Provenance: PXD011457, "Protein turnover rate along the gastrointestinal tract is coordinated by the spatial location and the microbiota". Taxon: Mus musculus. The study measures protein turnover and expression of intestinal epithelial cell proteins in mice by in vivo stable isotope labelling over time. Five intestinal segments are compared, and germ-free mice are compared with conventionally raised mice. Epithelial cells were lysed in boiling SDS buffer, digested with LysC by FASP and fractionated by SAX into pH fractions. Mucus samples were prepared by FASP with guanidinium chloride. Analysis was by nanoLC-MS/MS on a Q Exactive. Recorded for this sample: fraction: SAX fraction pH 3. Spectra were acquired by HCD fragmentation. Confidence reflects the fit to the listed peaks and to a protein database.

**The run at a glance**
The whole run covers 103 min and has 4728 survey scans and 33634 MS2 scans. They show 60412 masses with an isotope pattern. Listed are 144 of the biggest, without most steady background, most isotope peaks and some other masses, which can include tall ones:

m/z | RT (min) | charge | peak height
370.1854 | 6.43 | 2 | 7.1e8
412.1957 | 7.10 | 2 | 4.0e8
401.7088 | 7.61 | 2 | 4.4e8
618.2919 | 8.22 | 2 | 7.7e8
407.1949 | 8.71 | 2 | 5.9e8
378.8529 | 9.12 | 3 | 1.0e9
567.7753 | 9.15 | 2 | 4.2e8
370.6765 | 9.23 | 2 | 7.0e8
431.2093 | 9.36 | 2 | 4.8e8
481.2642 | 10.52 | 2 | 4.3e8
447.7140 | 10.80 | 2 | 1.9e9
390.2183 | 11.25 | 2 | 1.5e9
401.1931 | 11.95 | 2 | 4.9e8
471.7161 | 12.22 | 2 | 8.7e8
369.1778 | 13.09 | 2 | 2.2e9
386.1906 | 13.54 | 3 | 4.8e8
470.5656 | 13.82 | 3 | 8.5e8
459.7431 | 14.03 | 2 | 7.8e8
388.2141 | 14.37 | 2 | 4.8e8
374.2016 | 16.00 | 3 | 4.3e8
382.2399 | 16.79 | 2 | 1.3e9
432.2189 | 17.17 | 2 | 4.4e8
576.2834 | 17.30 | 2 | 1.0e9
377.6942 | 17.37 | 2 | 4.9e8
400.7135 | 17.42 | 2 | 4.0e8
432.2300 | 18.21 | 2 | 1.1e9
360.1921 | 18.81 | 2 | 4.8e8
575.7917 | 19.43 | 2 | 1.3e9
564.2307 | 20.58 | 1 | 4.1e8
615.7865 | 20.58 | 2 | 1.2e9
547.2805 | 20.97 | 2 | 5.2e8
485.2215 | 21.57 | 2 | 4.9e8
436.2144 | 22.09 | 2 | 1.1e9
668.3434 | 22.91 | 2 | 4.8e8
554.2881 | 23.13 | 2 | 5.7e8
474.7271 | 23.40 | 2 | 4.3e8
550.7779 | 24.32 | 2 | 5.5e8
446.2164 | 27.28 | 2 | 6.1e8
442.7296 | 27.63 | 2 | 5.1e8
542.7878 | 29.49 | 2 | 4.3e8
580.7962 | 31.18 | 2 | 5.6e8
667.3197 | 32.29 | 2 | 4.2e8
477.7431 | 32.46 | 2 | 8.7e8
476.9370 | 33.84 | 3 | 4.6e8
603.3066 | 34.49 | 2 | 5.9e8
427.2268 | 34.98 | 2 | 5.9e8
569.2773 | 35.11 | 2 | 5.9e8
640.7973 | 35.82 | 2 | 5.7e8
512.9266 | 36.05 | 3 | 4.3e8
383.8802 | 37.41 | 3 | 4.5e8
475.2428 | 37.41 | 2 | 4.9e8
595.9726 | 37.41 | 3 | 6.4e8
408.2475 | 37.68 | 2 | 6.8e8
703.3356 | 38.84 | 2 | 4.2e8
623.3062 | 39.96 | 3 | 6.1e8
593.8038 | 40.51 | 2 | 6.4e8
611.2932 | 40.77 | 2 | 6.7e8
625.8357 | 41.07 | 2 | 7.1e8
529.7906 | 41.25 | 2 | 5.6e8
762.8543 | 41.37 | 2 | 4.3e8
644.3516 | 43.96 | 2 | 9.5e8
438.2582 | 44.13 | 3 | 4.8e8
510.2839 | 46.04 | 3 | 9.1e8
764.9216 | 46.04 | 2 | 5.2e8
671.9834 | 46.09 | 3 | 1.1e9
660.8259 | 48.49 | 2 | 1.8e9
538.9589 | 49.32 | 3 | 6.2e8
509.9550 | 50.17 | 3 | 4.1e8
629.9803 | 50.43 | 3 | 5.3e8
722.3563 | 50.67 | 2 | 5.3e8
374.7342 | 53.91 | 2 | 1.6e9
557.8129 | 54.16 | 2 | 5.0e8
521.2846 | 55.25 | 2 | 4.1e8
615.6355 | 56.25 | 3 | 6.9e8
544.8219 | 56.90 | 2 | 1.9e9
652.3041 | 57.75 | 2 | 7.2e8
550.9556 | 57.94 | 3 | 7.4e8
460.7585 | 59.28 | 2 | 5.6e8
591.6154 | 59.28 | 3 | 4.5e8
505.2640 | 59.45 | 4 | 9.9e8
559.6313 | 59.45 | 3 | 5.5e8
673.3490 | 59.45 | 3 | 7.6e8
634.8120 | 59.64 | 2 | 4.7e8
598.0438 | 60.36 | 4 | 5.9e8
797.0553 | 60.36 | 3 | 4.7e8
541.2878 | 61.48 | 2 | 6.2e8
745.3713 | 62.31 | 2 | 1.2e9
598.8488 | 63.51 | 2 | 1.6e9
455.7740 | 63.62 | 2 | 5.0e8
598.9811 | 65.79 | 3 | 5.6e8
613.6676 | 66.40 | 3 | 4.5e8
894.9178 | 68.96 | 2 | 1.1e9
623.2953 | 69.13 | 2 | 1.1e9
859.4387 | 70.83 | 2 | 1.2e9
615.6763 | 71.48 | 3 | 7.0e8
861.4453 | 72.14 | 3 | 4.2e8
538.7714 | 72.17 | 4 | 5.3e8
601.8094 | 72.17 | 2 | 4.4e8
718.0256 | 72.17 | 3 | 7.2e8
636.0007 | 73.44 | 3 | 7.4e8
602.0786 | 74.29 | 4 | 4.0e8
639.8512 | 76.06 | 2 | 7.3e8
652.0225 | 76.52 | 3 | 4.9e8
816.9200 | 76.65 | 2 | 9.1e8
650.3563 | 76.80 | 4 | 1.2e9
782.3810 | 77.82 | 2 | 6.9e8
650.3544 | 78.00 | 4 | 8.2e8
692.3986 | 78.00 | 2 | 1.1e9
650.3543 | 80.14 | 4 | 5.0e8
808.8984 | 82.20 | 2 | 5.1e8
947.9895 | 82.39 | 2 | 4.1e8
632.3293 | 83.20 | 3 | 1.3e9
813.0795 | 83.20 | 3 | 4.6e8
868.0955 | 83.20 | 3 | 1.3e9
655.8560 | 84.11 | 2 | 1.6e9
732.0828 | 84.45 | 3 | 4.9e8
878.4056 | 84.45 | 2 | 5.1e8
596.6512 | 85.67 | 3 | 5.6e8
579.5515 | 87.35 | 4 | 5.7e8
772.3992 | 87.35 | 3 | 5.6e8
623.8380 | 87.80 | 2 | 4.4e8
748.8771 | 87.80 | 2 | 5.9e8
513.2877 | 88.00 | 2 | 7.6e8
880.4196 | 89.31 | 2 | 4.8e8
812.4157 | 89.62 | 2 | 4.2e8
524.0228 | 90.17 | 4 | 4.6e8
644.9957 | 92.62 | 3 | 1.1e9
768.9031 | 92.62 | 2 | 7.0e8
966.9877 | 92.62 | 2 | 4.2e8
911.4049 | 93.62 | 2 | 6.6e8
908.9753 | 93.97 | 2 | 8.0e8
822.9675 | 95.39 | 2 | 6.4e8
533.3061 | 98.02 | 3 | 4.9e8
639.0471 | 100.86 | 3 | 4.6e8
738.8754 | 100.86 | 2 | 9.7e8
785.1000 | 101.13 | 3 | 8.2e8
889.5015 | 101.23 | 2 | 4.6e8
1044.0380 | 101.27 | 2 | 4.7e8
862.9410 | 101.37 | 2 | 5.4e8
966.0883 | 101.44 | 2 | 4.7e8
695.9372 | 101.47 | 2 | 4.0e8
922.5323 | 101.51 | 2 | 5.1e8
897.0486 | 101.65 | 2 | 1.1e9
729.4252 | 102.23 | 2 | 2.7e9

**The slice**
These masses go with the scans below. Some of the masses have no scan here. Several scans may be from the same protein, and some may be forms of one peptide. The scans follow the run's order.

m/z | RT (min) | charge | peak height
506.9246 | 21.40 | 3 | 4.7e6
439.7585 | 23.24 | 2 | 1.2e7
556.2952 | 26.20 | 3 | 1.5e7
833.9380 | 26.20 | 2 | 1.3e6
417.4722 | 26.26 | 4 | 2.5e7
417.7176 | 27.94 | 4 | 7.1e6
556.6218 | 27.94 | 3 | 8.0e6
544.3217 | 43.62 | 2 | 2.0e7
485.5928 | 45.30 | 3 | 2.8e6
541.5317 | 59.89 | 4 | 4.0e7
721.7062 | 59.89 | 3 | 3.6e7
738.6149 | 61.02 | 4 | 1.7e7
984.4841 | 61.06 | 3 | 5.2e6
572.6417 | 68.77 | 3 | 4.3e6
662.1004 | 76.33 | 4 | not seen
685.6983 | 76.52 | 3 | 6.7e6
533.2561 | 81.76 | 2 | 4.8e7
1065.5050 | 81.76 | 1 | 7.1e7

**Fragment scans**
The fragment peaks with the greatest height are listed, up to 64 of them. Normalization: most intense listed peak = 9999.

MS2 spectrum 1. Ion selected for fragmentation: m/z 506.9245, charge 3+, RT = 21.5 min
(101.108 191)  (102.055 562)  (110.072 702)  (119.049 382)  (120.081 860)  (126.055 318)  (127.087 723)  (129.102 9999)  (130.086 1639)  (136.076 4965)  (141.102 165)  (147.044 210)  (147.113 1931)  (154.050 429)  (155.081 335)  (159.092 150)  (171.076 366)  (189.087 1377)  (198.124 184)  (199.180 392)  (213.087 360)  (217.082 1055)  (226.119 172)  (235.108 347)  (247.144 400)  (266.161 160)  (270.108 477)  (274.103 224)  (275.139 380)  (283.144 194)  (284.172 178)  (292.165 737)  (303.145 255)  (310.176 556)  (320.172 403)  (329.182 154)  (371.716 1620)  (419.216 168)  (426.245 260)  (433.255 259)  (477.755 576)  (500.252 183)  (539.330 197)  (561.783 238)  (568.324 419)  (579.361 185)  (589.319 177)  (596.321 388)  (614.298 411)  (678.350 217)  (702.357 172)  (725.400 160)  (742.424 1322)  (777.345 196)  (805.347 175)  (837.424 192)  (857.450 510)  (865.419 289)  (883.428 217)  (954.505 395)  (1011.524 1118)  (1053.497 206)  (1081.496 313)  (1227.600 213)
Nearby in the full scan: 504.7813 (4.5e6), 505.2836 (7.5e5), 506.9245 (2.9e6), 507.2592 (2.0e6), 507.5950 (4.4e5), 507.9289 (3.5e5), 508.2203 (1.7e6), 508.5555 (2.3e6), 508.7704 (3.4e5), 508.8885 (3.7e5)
Peak identities: 101.108 is K immonium; 102.055 is E immonium; 127.087 is int. GP-CO; 129.102 is y1-H2O; 130.086 is y1-NH3; 136.076 is Y immonium; 147.113 is y1; 155.081 is int. GP; 189.087 is int. SE-CO; 213.087 is int. PD; 217.082 is int. SE; 270.108 is int. GPD; 274.103 is int. SEG; 275.139 is b2-NH3; 292.165 is b2; 310.176 is y2; 320.172 is int. YR; 371.716 is y5 2+; 433.255 is int. YRL; 477.755 is y7 2+; 561.783 is y9-H2O 2+; 579.361 is y4; 596.321 is int. YRLY; 614.298 is y10 2+; 678.350 is y11 2+; 725.400 is y5-NH3; 742.424 is y5; 777.345 is b7; 857.450 is y6; 954.505 is y7; 1011.524 is y8; 1227.600 is y10
Putative peptide: YKSEGPDYRLYK
Estimated probability: 99%
From: Pleckstrin homology domain containing, family A member 5 (Plekha5, A0A0N4SWD7)

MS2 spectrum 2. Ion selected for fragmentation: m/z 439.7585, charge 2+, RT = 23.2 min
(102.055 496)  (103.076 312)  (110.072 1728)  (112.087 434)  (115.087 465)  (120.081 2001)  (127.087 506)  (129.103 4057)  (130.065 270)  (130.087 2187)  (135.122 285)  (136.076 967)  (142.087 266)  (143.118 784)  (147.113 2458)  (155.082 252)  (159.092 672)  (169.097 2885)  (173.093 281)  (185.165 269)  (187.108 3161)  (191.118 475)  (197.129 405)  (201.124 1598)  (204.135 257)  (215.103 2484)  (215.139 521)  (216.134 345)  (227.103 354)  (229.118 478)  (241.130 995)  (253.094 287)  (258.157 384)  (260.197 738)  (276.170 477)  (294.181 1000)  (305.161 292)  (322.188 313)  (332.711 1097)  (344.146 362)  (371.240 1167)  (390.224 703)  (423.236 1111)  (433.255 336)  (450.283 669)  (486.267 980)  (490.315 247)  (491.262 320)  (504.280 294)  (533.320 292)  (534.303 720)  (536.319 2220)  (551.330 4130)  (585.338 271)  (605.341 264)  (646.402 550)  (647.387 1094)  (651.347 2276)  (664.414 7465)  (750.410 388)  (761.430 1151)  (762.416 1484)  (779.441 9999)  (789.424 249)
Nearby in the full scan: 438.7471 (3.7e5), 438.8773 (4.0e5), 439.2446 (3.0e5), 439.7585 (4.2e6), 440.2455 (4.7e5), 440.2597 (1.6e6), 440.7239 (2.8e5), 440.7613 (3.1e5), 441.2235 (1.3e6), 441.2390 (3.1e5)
Peak identities: 112.087 is R-NH3 immonium; 120.081 is F immonium; 129.103 is y1-H2O; 130.087 is y1-NH3; 147.113 is y1; 187.108 is a2; 197.129 is int. LT-H2O; 201.124 is int. DL-CO; 215.103 is b2; 215.139 is int. LT; 229.118 is int. DL; 258.157 is int. TR; 276.170 is y4 2+; 294.181 is y2; 332.711 is y5 2+; 371.240 is int. LTR; 390.224 is y6 2+; 433.255 is y3-NH3; 450.283 is y3; 486.267 is int. DLTR; 533.320 is y4-H2O; 534.303 is y4-NH3; 551.330 is y4; 585.338 is b5; 646.402 is y5-H2O; 647.387 is y5-NH3; 664.414 is y5; 761.430 is y6-H2O; 762.416 is y6-NH3; 779.441 is y6
Putative peptide: VDLTRFK
Estimated probability: 99%
From: Ketohexokinase (Khk, P97328)

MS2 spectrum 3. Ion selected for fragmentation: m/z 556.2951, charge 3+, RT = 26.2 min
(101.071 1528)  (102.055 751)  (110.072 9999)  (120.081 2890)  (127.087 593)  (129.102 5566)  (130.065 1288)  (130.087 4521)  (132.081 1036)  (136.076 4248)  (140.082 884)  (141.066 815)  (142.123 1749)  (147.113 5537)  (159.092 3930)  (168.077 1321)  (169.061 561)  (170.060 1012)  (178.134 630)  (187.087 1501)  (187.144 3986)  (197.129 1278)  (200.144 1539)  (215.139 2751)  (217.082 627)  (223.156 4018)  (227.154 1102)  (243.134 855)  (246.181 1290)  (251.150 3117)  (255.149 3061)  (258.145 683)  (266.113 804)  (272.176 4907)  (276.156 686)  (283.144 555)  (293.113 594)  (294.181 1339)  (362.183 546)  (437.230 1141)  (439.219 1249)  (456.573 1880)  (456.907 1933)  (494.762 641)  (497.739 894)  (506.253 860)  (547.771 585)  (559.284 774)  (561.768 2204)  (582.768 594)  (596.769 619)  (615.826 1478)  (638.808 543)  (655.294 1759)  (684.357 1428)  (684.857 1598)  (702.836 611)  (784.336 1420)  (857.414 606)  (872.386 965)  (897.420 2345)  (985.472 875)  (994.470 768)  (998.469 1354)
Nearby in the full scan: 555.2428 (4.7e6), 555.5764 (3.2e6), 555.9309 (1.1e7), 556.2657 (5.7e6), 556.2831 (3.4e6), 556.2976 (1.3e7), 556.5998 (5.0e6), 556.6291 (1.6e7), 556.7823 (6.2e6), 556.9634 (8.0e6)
Peak identities: 101.071 is Q immonium; 102.055 is E immonium; 110.072 is H immonium; 129.102 is y1-H2O; 130.087 is y1-NH3; 147.113 is y1; 159.092 is W immonium; 246.181 is y2; 272.176 is a2; 437.230 is b3; 456.573 is y12 3+; 456.907 is y12 3+ iso1; 494.762 is y9 2+; 559.284 is y10 2+; 615.826 is y11 2+; 638.808 is b11-NH3 2+; 684.357 is y12 2+; 684.857 is y12 2+ iso1; 702.836 is b12-NH3 2+
Putative peptide: WIHIEGRNASEQVK
Estimated probability: 90%
From: Ketohexokinase (Khk, P97328)

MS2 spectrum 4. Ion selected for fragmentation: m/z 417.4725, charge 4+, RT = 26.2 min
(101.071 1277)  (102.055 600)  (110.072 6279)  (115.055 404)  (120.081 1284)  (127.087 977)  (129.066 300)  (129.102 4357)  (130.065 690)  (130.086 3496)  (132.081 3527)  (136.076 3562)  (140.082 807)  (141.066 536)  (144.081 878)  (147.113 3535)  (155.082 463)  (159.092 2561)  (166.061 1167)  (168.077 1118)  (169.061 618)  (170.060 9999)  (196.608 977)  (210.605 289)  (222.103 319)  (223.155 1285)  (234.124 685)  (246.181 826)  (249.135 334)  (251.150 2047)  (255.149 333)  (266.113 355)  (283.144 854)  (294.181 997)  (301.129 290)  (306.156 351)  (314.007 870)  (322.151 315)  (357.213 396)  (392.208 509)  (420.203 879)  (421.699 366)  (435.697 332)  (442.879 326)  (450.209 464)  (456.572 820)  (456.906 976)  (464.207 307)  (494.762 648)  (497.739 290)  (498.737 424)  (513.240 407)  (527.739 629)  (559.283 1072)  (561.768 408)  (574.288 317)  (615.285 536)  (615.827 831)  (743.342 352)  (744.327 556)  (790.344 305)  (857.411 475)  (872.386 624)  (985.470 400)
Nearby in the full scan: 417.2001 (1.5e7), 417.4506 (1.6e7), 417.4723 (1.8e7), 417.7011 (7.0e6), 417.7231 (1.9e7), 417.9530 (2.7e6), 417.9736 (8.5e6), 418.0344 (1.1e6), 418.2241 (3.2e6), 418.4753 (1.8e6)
The same neutral mass as scan 3, at another charge and at about the same time. The peaks in common include scan 3's y1, y2, y9 2+, y10 2+, y11 2+ and y12 3+.
Peak identities: 101.071 is Q immonium; 102.055 is E immonium; 110.072 is H immonium; 129.102 is y1-H2O; 130.086 is y1-NH3; 147.113 is y1; 159.092 is W immonium; 246.181 is y2; 357.213 is y3-NH3; 456.572 is y12 3+; 456.906 is y12 3+ iso1; 494.762 is y9 2+; 559.283 is y10 2+; 574.288 is b10-NH3 2+; 615.827 is y11 2+
Putative peptide: WIHIEGRNASEQVK
Estimated probability: 90%
From: Ketohexokinase (Khk, P97328)

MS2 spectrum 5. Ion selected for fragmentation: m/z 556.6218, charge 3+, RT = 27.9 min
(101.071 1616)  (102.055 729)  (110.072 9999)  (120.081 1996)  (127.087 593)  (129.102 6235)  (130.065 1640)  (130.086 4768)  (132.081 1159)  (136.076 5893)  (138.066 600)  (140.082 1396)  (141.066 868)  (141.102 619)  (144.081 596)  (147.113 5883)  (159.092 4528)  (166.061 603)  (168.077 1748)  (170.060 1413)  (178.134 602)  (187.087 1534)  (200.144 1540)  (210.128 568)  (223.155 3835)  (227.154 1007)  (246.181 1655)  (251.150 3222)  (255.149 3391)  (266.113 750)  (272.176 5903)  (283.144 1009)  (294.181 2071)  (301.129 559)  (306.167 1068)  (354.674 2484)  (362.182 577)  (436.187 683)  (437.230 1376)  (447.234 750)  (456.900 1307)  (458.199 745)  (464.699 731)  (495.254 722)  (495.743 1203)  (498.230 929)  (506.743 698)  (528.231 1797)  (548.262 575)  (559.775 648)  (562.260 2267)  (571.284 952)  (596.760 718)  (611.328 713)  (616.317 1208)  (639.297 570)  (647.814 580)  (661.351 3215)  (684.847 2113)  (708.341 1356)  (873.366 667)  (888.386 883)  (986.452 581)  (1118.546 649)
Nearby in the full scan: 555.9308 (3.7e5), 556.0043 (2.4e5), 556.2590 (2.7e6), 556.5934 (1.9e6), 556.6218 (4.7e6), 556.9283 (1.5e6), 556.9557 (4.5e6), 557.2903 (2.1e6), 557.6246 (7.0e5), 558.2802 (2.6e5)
Against scan 3, the neutral mass is about 0.98 Da heavier. Recurring here: that scan's b3, y1 and y2. Moved by the same mass, divided by the ion's charge: that scan's y9 2+ to 495.254, y10 2+ to 559.775, y11 2+ to 616.317, y12 2+ to 684.847, y12 3+ to 456.900.
Peak identities: 101.071 is Q immonium; 102.055 is E immonium; 110.072 is H immonium; 129.102 is y1-H2O; 130.086 is y1-NH3; 147.113 is y1; 159.092 is W immonium; 246.181 is y2; 272.176 is a2; 437.230 is b3; 456.900 is y12 3+; 458.199 is int. EGRN[+0.9840]; 495.254 is y9 2+; 495.743 is b8-NH3 2+; 559.775 is y10 2+; 616.317 is y11 2+; 639.297 is b11-NH3 2+; 647.814 is b11 2+; 661.351 is y6; 684.847 is y12 2+; 1118.546 is y10
Putative peptide: WIHIEGRN[+0.9840]ASEQVK
Estimated probability: 90%
From: Ketohexokinase (Khk, P97328)

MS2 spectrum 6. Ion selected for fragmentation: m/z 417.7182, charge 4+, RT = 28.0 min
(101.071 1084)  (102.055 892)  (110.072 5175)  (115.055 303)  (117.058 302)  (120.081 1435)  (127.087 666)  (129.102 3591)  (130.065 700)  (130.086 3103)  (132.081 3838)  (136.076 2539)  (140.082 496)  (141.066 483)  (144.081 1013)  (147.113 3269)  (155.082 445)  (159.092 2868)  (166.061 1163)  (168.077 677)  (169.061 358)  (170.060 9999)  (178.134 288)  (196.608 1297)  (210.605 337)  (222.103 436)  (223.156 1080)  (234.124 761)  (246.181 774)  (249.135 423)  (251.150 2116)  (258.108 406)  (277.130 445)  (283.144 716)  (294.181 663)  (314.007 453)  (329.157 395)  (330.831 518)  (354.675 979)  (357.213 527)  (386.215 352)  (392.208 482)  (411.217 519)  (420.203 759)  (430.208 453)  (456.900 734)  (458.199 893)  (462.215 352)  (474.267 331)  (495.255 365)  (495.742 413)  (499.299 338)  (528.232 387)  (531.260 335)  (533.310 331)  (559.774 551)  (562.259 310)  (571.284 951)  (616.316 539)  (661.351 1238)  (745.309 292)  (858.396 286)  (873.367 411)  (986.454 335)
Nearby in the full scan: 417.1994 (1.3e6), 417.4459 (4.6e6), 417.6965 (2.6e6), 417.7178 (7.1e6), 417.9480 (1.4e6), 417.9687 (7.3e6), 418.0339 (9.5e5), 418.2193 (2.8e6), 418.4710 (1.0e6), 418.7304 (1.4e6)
The same neutral mass as scan 5, at another charge and at about the same time. The peaks in common include scan 5's y1, y2, y6, y9 2+, y10 2+, y11 2+ and y12 3+.
Peak identities: 101.071 is Q immonium; 102.055 is E immonium; 110.072 is H immonium; 129.102 is y1-H2O; 130.086 is y1-NH3; 147.113 is y1; 159.092 is W immonium; 246.181 is y2; 329.157 is int. GRN[+0.9840]; 357.213 is y3-NH3; 411.217 is y11 3+; 456.900 is y12 3+; 458.199 is int. EGRN[+0.9840]; 495.255 is y9 2+; 495.742 is b8-NH3 2+; 531.260 is b9-NH3 2+; 559.774 is y10 2+; 616.316 is y11 2+; 661.351 is y6
Putative peptide: WIHIEGRN[+0.9840]ASEQVK
Estimated probability: 85%
Also possible: something else (15%)
From: Ketohexokinase (Khk, P97328)

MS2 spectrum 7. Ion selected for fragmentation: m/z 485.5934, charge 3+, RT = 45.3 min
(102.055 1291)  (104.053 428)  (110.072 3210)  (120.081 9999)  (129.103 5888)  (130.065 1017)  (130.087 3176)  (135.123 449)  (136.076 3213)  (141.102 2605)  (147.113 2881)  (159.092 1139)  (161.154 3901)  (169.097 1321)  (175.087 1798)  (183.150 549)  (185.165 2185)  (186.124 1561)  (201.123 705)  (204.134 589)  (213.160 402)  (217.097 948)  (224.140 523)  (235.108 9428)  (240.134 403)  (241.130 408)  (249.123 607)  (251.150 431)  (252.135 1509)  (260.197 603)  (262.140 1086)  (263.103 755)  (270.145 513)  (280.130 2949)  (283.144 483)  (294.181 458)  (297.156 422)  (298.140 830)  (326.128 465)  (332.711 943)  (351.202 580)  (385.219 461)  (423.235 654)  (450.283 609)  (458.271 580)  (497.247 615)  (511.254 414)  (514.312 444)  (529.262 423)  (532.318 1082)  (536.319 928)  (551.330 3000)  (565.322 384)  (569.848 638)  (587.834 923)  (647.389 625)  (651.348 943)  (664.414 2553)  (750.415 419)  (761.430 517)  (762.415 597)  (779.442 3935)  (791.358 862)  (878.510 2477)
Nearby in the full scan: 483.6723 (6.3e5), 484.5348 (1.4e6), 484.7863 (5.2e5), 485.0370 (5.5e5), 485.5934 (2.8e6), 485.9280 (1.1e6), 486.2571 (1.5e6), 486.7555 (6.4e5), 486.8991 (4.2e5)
Against scan 2, this peptide measures about 576.26 Da heavier. Recurring here: scan 2's y1, y2, y3, y4, y5, y5 2+ and y6. Shifted by that mass: that scan's b2 to 791.358 (b6 here).
Peak identities: 102.055 is E immonium; 120.081 is F immonium; 129.103 is y1-H2O; 130.087 is y1-NH3; 147.113 is y1; 235.108 is a2; 263.103 is b2; 280.130 is b4-H2O 2+; 294.181 is y2; 332.711 is y5 2+; 450.283 is y3; 529.262 is int. EK[+57.0215]VD; 532.318 is y8 2+; 551.330 is y4; 587.834 is y9-H2O 2+; 647.389 is y5-NH3; 664.414 is y5; 761.430 is y6-H2O; 762.415 is y6-NH3; 779.442 is y6; 791.358 is b6; 878.510 is y7
Putative peptide: DFEK[+57.0215]VDLTRFK
Estimated probability: 85%
Also possible: something else (15%)
From: Ketohexokinase (Khk, P97328)

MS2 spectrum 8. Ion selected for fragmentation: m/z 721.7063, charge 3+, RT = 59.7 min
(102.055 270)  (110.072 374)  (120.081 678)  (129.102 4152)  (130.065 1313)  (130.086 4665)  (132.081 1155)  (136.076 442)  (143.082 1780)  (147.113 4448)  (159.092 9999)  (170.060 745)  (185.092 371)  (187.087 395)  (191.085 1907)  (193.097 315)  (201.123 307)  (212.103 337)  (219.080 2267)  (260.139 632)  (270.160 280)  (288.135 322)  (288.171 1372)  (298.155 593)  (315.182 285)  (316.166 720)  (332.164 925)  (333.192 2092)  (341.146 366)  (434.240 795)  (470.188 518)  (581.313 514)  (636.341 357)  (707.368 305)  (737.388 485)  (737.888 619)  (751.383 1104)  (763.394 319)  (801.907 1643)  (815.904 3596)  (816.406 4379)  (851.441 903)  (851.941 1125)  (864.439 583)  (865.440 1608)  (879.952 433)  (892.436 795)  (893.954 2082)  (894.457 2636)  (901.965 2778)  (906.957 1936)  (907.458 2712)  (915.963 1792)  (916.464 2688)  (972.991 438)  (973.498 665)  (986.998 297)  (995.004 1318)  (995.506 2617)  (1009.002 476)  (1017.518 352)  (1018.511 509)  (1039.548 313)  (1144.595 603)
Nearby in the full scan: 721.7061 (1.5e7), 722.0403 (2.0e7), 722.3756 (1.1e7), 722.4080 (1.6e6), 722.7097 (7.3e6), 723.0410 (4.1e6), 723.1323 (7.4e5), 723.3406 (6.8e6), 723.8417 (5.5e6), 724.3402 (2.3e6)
Peak identities: 102.055 is E immonium; 120.081 is F immonium; 129.102 is y1-H2O; 130.086 is y1-NH3; 147.113 is y1; 159.092 is W immonium; 191.085 is a2; 201.123 is int. VT; 212.103 is int. PN; 219.080 is b2; 260.139 is int. TW-CO; 288.135 is int. TW; 315.182 is y2-H2O; 316.166 is y2-NH3; 332.164 is b3; 333.192 is y2; 341.146 is int. PNE; 434.240 is y3; 470.188 is int. PNEE; 581.313 is b9 2+; 636.341 is y10 2+; 751.383 is b12 2+; 763.394 is b6; 815.904 is b13 2+; 816.406 is b13 2+ iso1; 864.439 is a7; 865.440 is b14 2+; 892.436 is b7; 906.957 is b15-H2O 2+; 907.458 is b15-H2O 2+ iso1; 915.963 is b15 2+; 916.464 is b15 2+ iso1; 1009.002 is b16 2+; 1144.595 is b9-NH3
Putative peptide: SMLFQRELRPNEEVTWK
Estimated probability: 99%
From: NADH dehydrogenase [ubiquinone] 1 beta subcomplex subunit 1 (Ndufb1, P0DN34)

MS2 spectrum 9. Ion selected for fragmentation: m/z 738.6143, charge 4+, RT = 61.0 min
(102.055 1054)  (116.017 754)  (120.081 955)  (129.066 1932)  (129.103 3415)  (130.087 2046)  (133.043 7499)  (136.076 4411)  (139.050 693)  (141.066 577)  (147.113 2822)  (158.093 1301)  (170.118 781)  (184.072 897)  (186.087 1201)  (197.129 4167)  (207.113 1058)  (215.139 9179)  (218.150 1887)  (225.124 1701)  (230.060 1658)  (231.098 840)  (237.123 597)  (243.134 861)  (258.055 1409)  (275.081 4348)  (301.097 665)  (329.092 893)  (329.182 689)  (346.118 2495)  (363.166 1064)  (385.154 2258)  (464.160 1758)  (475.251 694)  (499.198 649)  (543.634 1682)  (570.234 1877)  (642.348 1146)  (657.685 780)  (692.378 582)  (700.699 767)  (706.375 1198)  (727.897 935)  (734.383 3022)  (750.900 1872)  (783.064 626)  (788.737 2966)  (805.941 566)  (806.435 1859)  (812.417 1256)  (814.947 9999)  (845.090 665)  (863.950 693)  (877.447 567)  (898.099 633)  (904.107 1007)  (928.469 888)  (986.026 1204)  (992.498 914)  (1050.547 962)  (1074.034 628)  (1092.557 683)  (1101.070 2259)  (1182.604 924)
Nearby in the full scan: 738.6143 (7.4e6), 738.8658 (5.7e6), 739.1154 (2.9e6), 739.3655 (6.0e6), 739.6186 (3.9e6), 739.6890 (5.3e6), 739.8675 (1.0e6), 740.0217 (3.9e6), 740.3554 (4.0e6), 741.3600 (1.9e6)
Peak identities: 102.055 is a1; 120.081 is F immonium; 129.103 is y1-H2O; 130.087 is y1-NH3; 133.043 is C(cam) immonium; 136.076 is Y immonium; 147.113 is y1; 158.093 is int. NA-CO; 186.087 is int. NA; 197.129 is int. PV; 215.139 is a2; 218.150 is y2; 225.124 is b2-H2O; 231.098 is int. TE; 243.134 is b2; 275.081 is int. C[+57.0215]N; 329.182 is y3-NH3; 346.118 is int. C[+57.0215]NA; 385.154 is b3-H2O; 475.251 is y4; 499.198 is b4-H2O; 543.634 is y13 3+; 570.234 is b5-H2O; 657.685 is y16 3+; 700.699 is y17 3+; 734.383 is y18 3+; 788.737 is y19 3+; 805.941 is y13-H2O 2+; 806.435 is y13-NH3 2+; 812.417 is y20 3+; 814.947 is y13 2+; 863.950 is y14-NH3 2+; 986.026 is y16 2+; 992.498 is y8; 1050.547 is y17 2+; 1092.557 is y18-NH3 2+; 1101.070 is y18 2+; 1182.604 is y19 2+
Putative peptide: EIC[+57.0215]NAYTELNDPVRQRQLFEEQAK
Estimated probability: 90%
From: Lysine--tRNA ligase (Kars1, Q99MN1)

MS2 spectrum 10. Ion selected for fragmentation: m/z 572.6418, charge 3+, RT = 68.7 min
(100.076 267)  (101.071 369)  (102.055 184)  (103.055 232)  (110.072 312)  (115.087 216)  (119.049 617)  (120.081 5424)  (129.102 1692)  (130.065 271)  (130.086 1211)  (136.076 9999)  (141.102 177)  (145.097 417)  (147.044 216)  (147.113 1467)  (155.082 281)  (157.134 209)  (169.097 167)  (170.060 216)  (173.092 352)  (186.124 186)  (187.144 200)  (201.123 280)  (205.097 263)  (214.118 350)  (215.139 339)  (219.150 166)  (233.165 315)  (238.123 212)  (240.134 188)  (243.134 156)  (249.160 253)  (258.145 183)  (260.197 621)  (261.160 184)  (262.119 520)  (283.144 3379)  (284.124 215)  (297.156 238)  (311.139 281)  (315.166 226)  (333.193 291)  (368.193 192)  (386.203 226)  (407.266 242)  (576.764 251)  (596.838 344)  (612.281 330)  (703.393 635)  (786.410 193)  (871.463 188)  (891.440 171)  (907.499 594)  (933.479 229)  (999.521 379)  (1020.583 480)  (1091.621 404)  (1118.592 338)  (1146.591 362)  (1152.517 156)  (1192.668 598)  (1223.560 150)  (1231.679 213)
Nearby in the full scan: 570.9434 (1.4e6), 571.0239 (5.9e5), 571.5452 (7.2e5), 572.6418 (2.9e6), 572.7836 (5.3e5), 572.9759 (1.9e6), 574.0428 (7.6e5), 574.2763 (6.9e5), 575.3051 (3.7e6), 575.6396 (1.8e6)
Peak identities: 101.071 is Q immonium; 102.055 is E immonium; 120.081 is F immonium; 129.102 is y1-H2O; 130.086 is y1-NH3; 136.076 is Y immonium; 145.097 is int. TA-CO; 147.113 is y1; 155.082 is int. TA-H2O; 173.092 is int. TA; 201.123 is int. VT; 205.097 is int. FG; 214.118 is int. GGV; 233.165 is int. FL-CO; 240.134 is int. GVT-H2O; 258.145 is int. GVT; 260.197 is y2; 261.160 is int. FL; 262.119 is int. FGG; 283.144 is a2; 311.139 is b2; 315.166 is int. GGVT; 407.266 is y3; 596.838 is y10 2+; 703.393 is y13 2+; 907.499 is y7; 1020.583 is y8; 1091.621 is y9; 1192.668 is y10
Putative peptide: YFGGVTALSREQFLK
Estimated probability: 99%
From: Beta-1,4-galactosyltransferase 4 (B4galt4, Q9JJ04)

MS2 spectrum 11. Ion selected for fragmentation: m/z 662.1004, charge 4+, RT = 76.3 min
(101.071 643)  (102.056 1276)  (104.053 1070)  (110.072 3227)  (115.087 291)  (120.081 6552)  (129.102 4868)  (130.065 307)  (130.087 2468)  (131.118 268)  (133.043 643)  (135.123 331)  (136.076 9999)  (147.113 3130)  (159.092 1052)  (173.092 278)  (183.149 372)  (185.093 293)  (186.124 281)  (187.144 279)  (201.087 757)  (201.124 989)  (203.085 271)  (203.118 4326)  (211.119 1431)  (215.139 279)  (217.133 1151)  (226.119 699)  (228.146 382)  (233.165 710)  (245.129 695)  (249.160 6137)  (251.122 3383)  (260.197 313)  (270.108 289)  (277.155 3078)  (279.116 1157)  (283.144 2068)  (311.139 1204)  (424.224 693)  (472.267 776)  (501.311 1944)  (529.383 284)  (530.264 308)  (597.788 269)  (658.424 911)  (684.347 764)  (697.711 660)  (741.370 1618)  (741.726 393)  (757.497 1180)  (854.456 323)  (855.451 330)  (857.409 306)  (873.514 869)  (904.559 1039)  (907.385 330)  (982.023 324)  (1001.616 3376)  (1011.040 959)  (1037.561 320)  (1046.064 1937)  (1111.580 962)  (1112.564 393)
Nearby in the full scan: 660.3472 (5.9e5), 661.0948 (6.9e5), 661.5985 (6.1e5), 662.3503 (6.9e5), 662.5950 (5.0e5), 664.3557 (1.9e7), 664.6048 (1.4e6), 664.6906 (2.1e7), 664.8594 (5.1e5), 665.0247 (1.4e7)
Peak identities: nothing assigned
Putative peptide: none found

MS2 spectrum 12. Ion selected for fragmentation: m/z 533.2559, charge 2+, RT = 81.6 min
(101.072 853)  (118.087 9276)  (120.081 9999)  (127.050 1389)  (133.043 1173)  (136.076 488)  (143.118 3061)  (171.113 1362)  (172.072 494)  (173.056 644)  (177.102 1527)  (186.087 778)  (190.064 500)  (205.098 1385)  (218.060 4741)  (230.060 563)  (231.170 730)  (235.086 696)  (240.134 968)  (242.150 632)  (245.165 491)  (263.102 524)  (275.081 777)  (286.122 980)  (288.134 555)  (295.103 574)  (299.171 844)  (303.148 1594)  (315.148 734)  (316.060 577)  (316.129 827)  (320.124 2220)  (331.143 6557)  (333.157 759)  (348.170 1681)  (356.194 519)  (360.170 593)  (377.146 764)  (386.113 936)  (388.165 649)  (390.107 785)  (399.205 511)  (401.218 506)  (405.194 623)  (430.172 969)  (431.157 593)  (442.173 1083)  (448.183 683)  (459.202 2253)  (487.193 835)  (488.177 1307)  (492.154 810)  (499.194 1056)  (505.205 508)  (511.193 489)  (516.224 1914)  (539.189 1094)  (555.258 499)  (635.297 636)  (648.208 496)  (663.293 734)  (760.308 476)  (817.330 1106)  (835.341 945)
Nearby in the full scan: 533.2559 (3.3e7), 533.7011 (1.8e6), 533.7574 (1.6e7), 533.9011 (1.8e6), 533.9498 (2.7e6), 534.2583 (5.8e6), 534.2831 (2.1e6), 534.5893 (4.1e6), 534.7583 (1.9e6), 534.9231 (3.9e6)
Peak identities: 101.072 is Q immonium; 118.087 is y1; 120.081 is F immonium; 133.043 is a1; 143.118 is int. GL-CO; 171.113 is int. GL; 173.056 is int. DG; 177.102 is int. GF-CO; 186.087 is int. QG; 190.064 is a2; 205.098 is int. GF; 218.060 is b2; 231.170 is y2; 242.150 is int. LQ; 263.102 is int. FD; 299.171 is int. GLQ; 303.148 is a3; 320.124 is int. GFD; 331.143 is b3; 333.157 is int. QGF; 356.194 is int. GLQG; 377.146 is int. GFDG; 442.173 is b4-NH3; 448.183 is int. QGFD; 459.202 is b4; 499.194 is b5-NH3; 516.224 is b5; 635.297 is a6; 663.293 is b6; 760.308 is b7-H2O; 817.330 is b8-H2O; 835.341 is b8
Putative peptide: C[+57.0215]GLQGFDGIV
Estimated probability: 99%
From: Ketohexokinase (Khk, P97328)

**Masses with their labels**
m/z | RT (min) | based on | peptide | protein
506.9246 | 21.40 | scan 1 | YKSEGPDYRLYK | Plekha5
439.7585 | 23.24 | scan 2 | VDLTRFK | Khk
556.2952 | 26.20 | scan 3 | WIHIEGRNASEQVK | Khk
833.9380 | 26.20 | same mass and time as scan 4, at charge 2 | WIHIEGRNASEQVK | Khk
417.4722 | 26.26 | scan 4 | WIHIEGRNASEQVK | Khk
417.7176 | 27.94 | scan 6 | WIHIEGRN[+0.9840]ASEQVK | Khk
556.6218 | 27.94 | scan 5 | WIHIEGRN[+0.9840]ASEQVK | Khk
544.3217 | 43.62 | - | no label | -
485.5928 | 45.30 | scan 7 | DFEK[+57.0215]VDLTRFK | Khk
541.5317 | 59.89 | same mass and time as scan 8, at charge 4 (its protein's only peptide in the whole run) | SMLFQRELRPNEEVTWK | Ndufb1 (rests on one peptide)
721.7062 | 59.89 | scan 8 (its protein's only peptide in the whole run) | SMLFQRELRPNEEVTWK | Ndufb1 (rests on one peptide)
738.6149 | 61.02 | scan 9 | EIC[+57.0215]NAYTELNDPVRQRQLFEEQAK | Kars1
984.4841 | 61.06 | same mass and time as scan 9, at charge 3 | EIC[+57.0215]NAYTELNDPVRQRQLFEEQAK | Kars1
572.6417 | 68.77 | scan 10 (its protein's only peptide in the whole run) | YFGGVTALSREQFLK | B4galt4 (rests on one peptide)
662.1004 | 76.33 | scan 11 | no label | -
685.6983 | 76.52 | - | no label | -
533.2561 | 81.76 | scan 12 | C[+57.0215]GLQGFDGIV | Khk
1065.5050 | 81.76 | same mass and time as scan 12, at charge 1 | C[+57.0215]GLQGFDGIV | Khk

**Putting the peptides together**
- Scans 2, 3, 4, 5, 6, 7 and 12: 4 peptides of Ketohexokinase (Khk, P97328). These scans cover residues 124-148 and 289-298 of its 298 residues.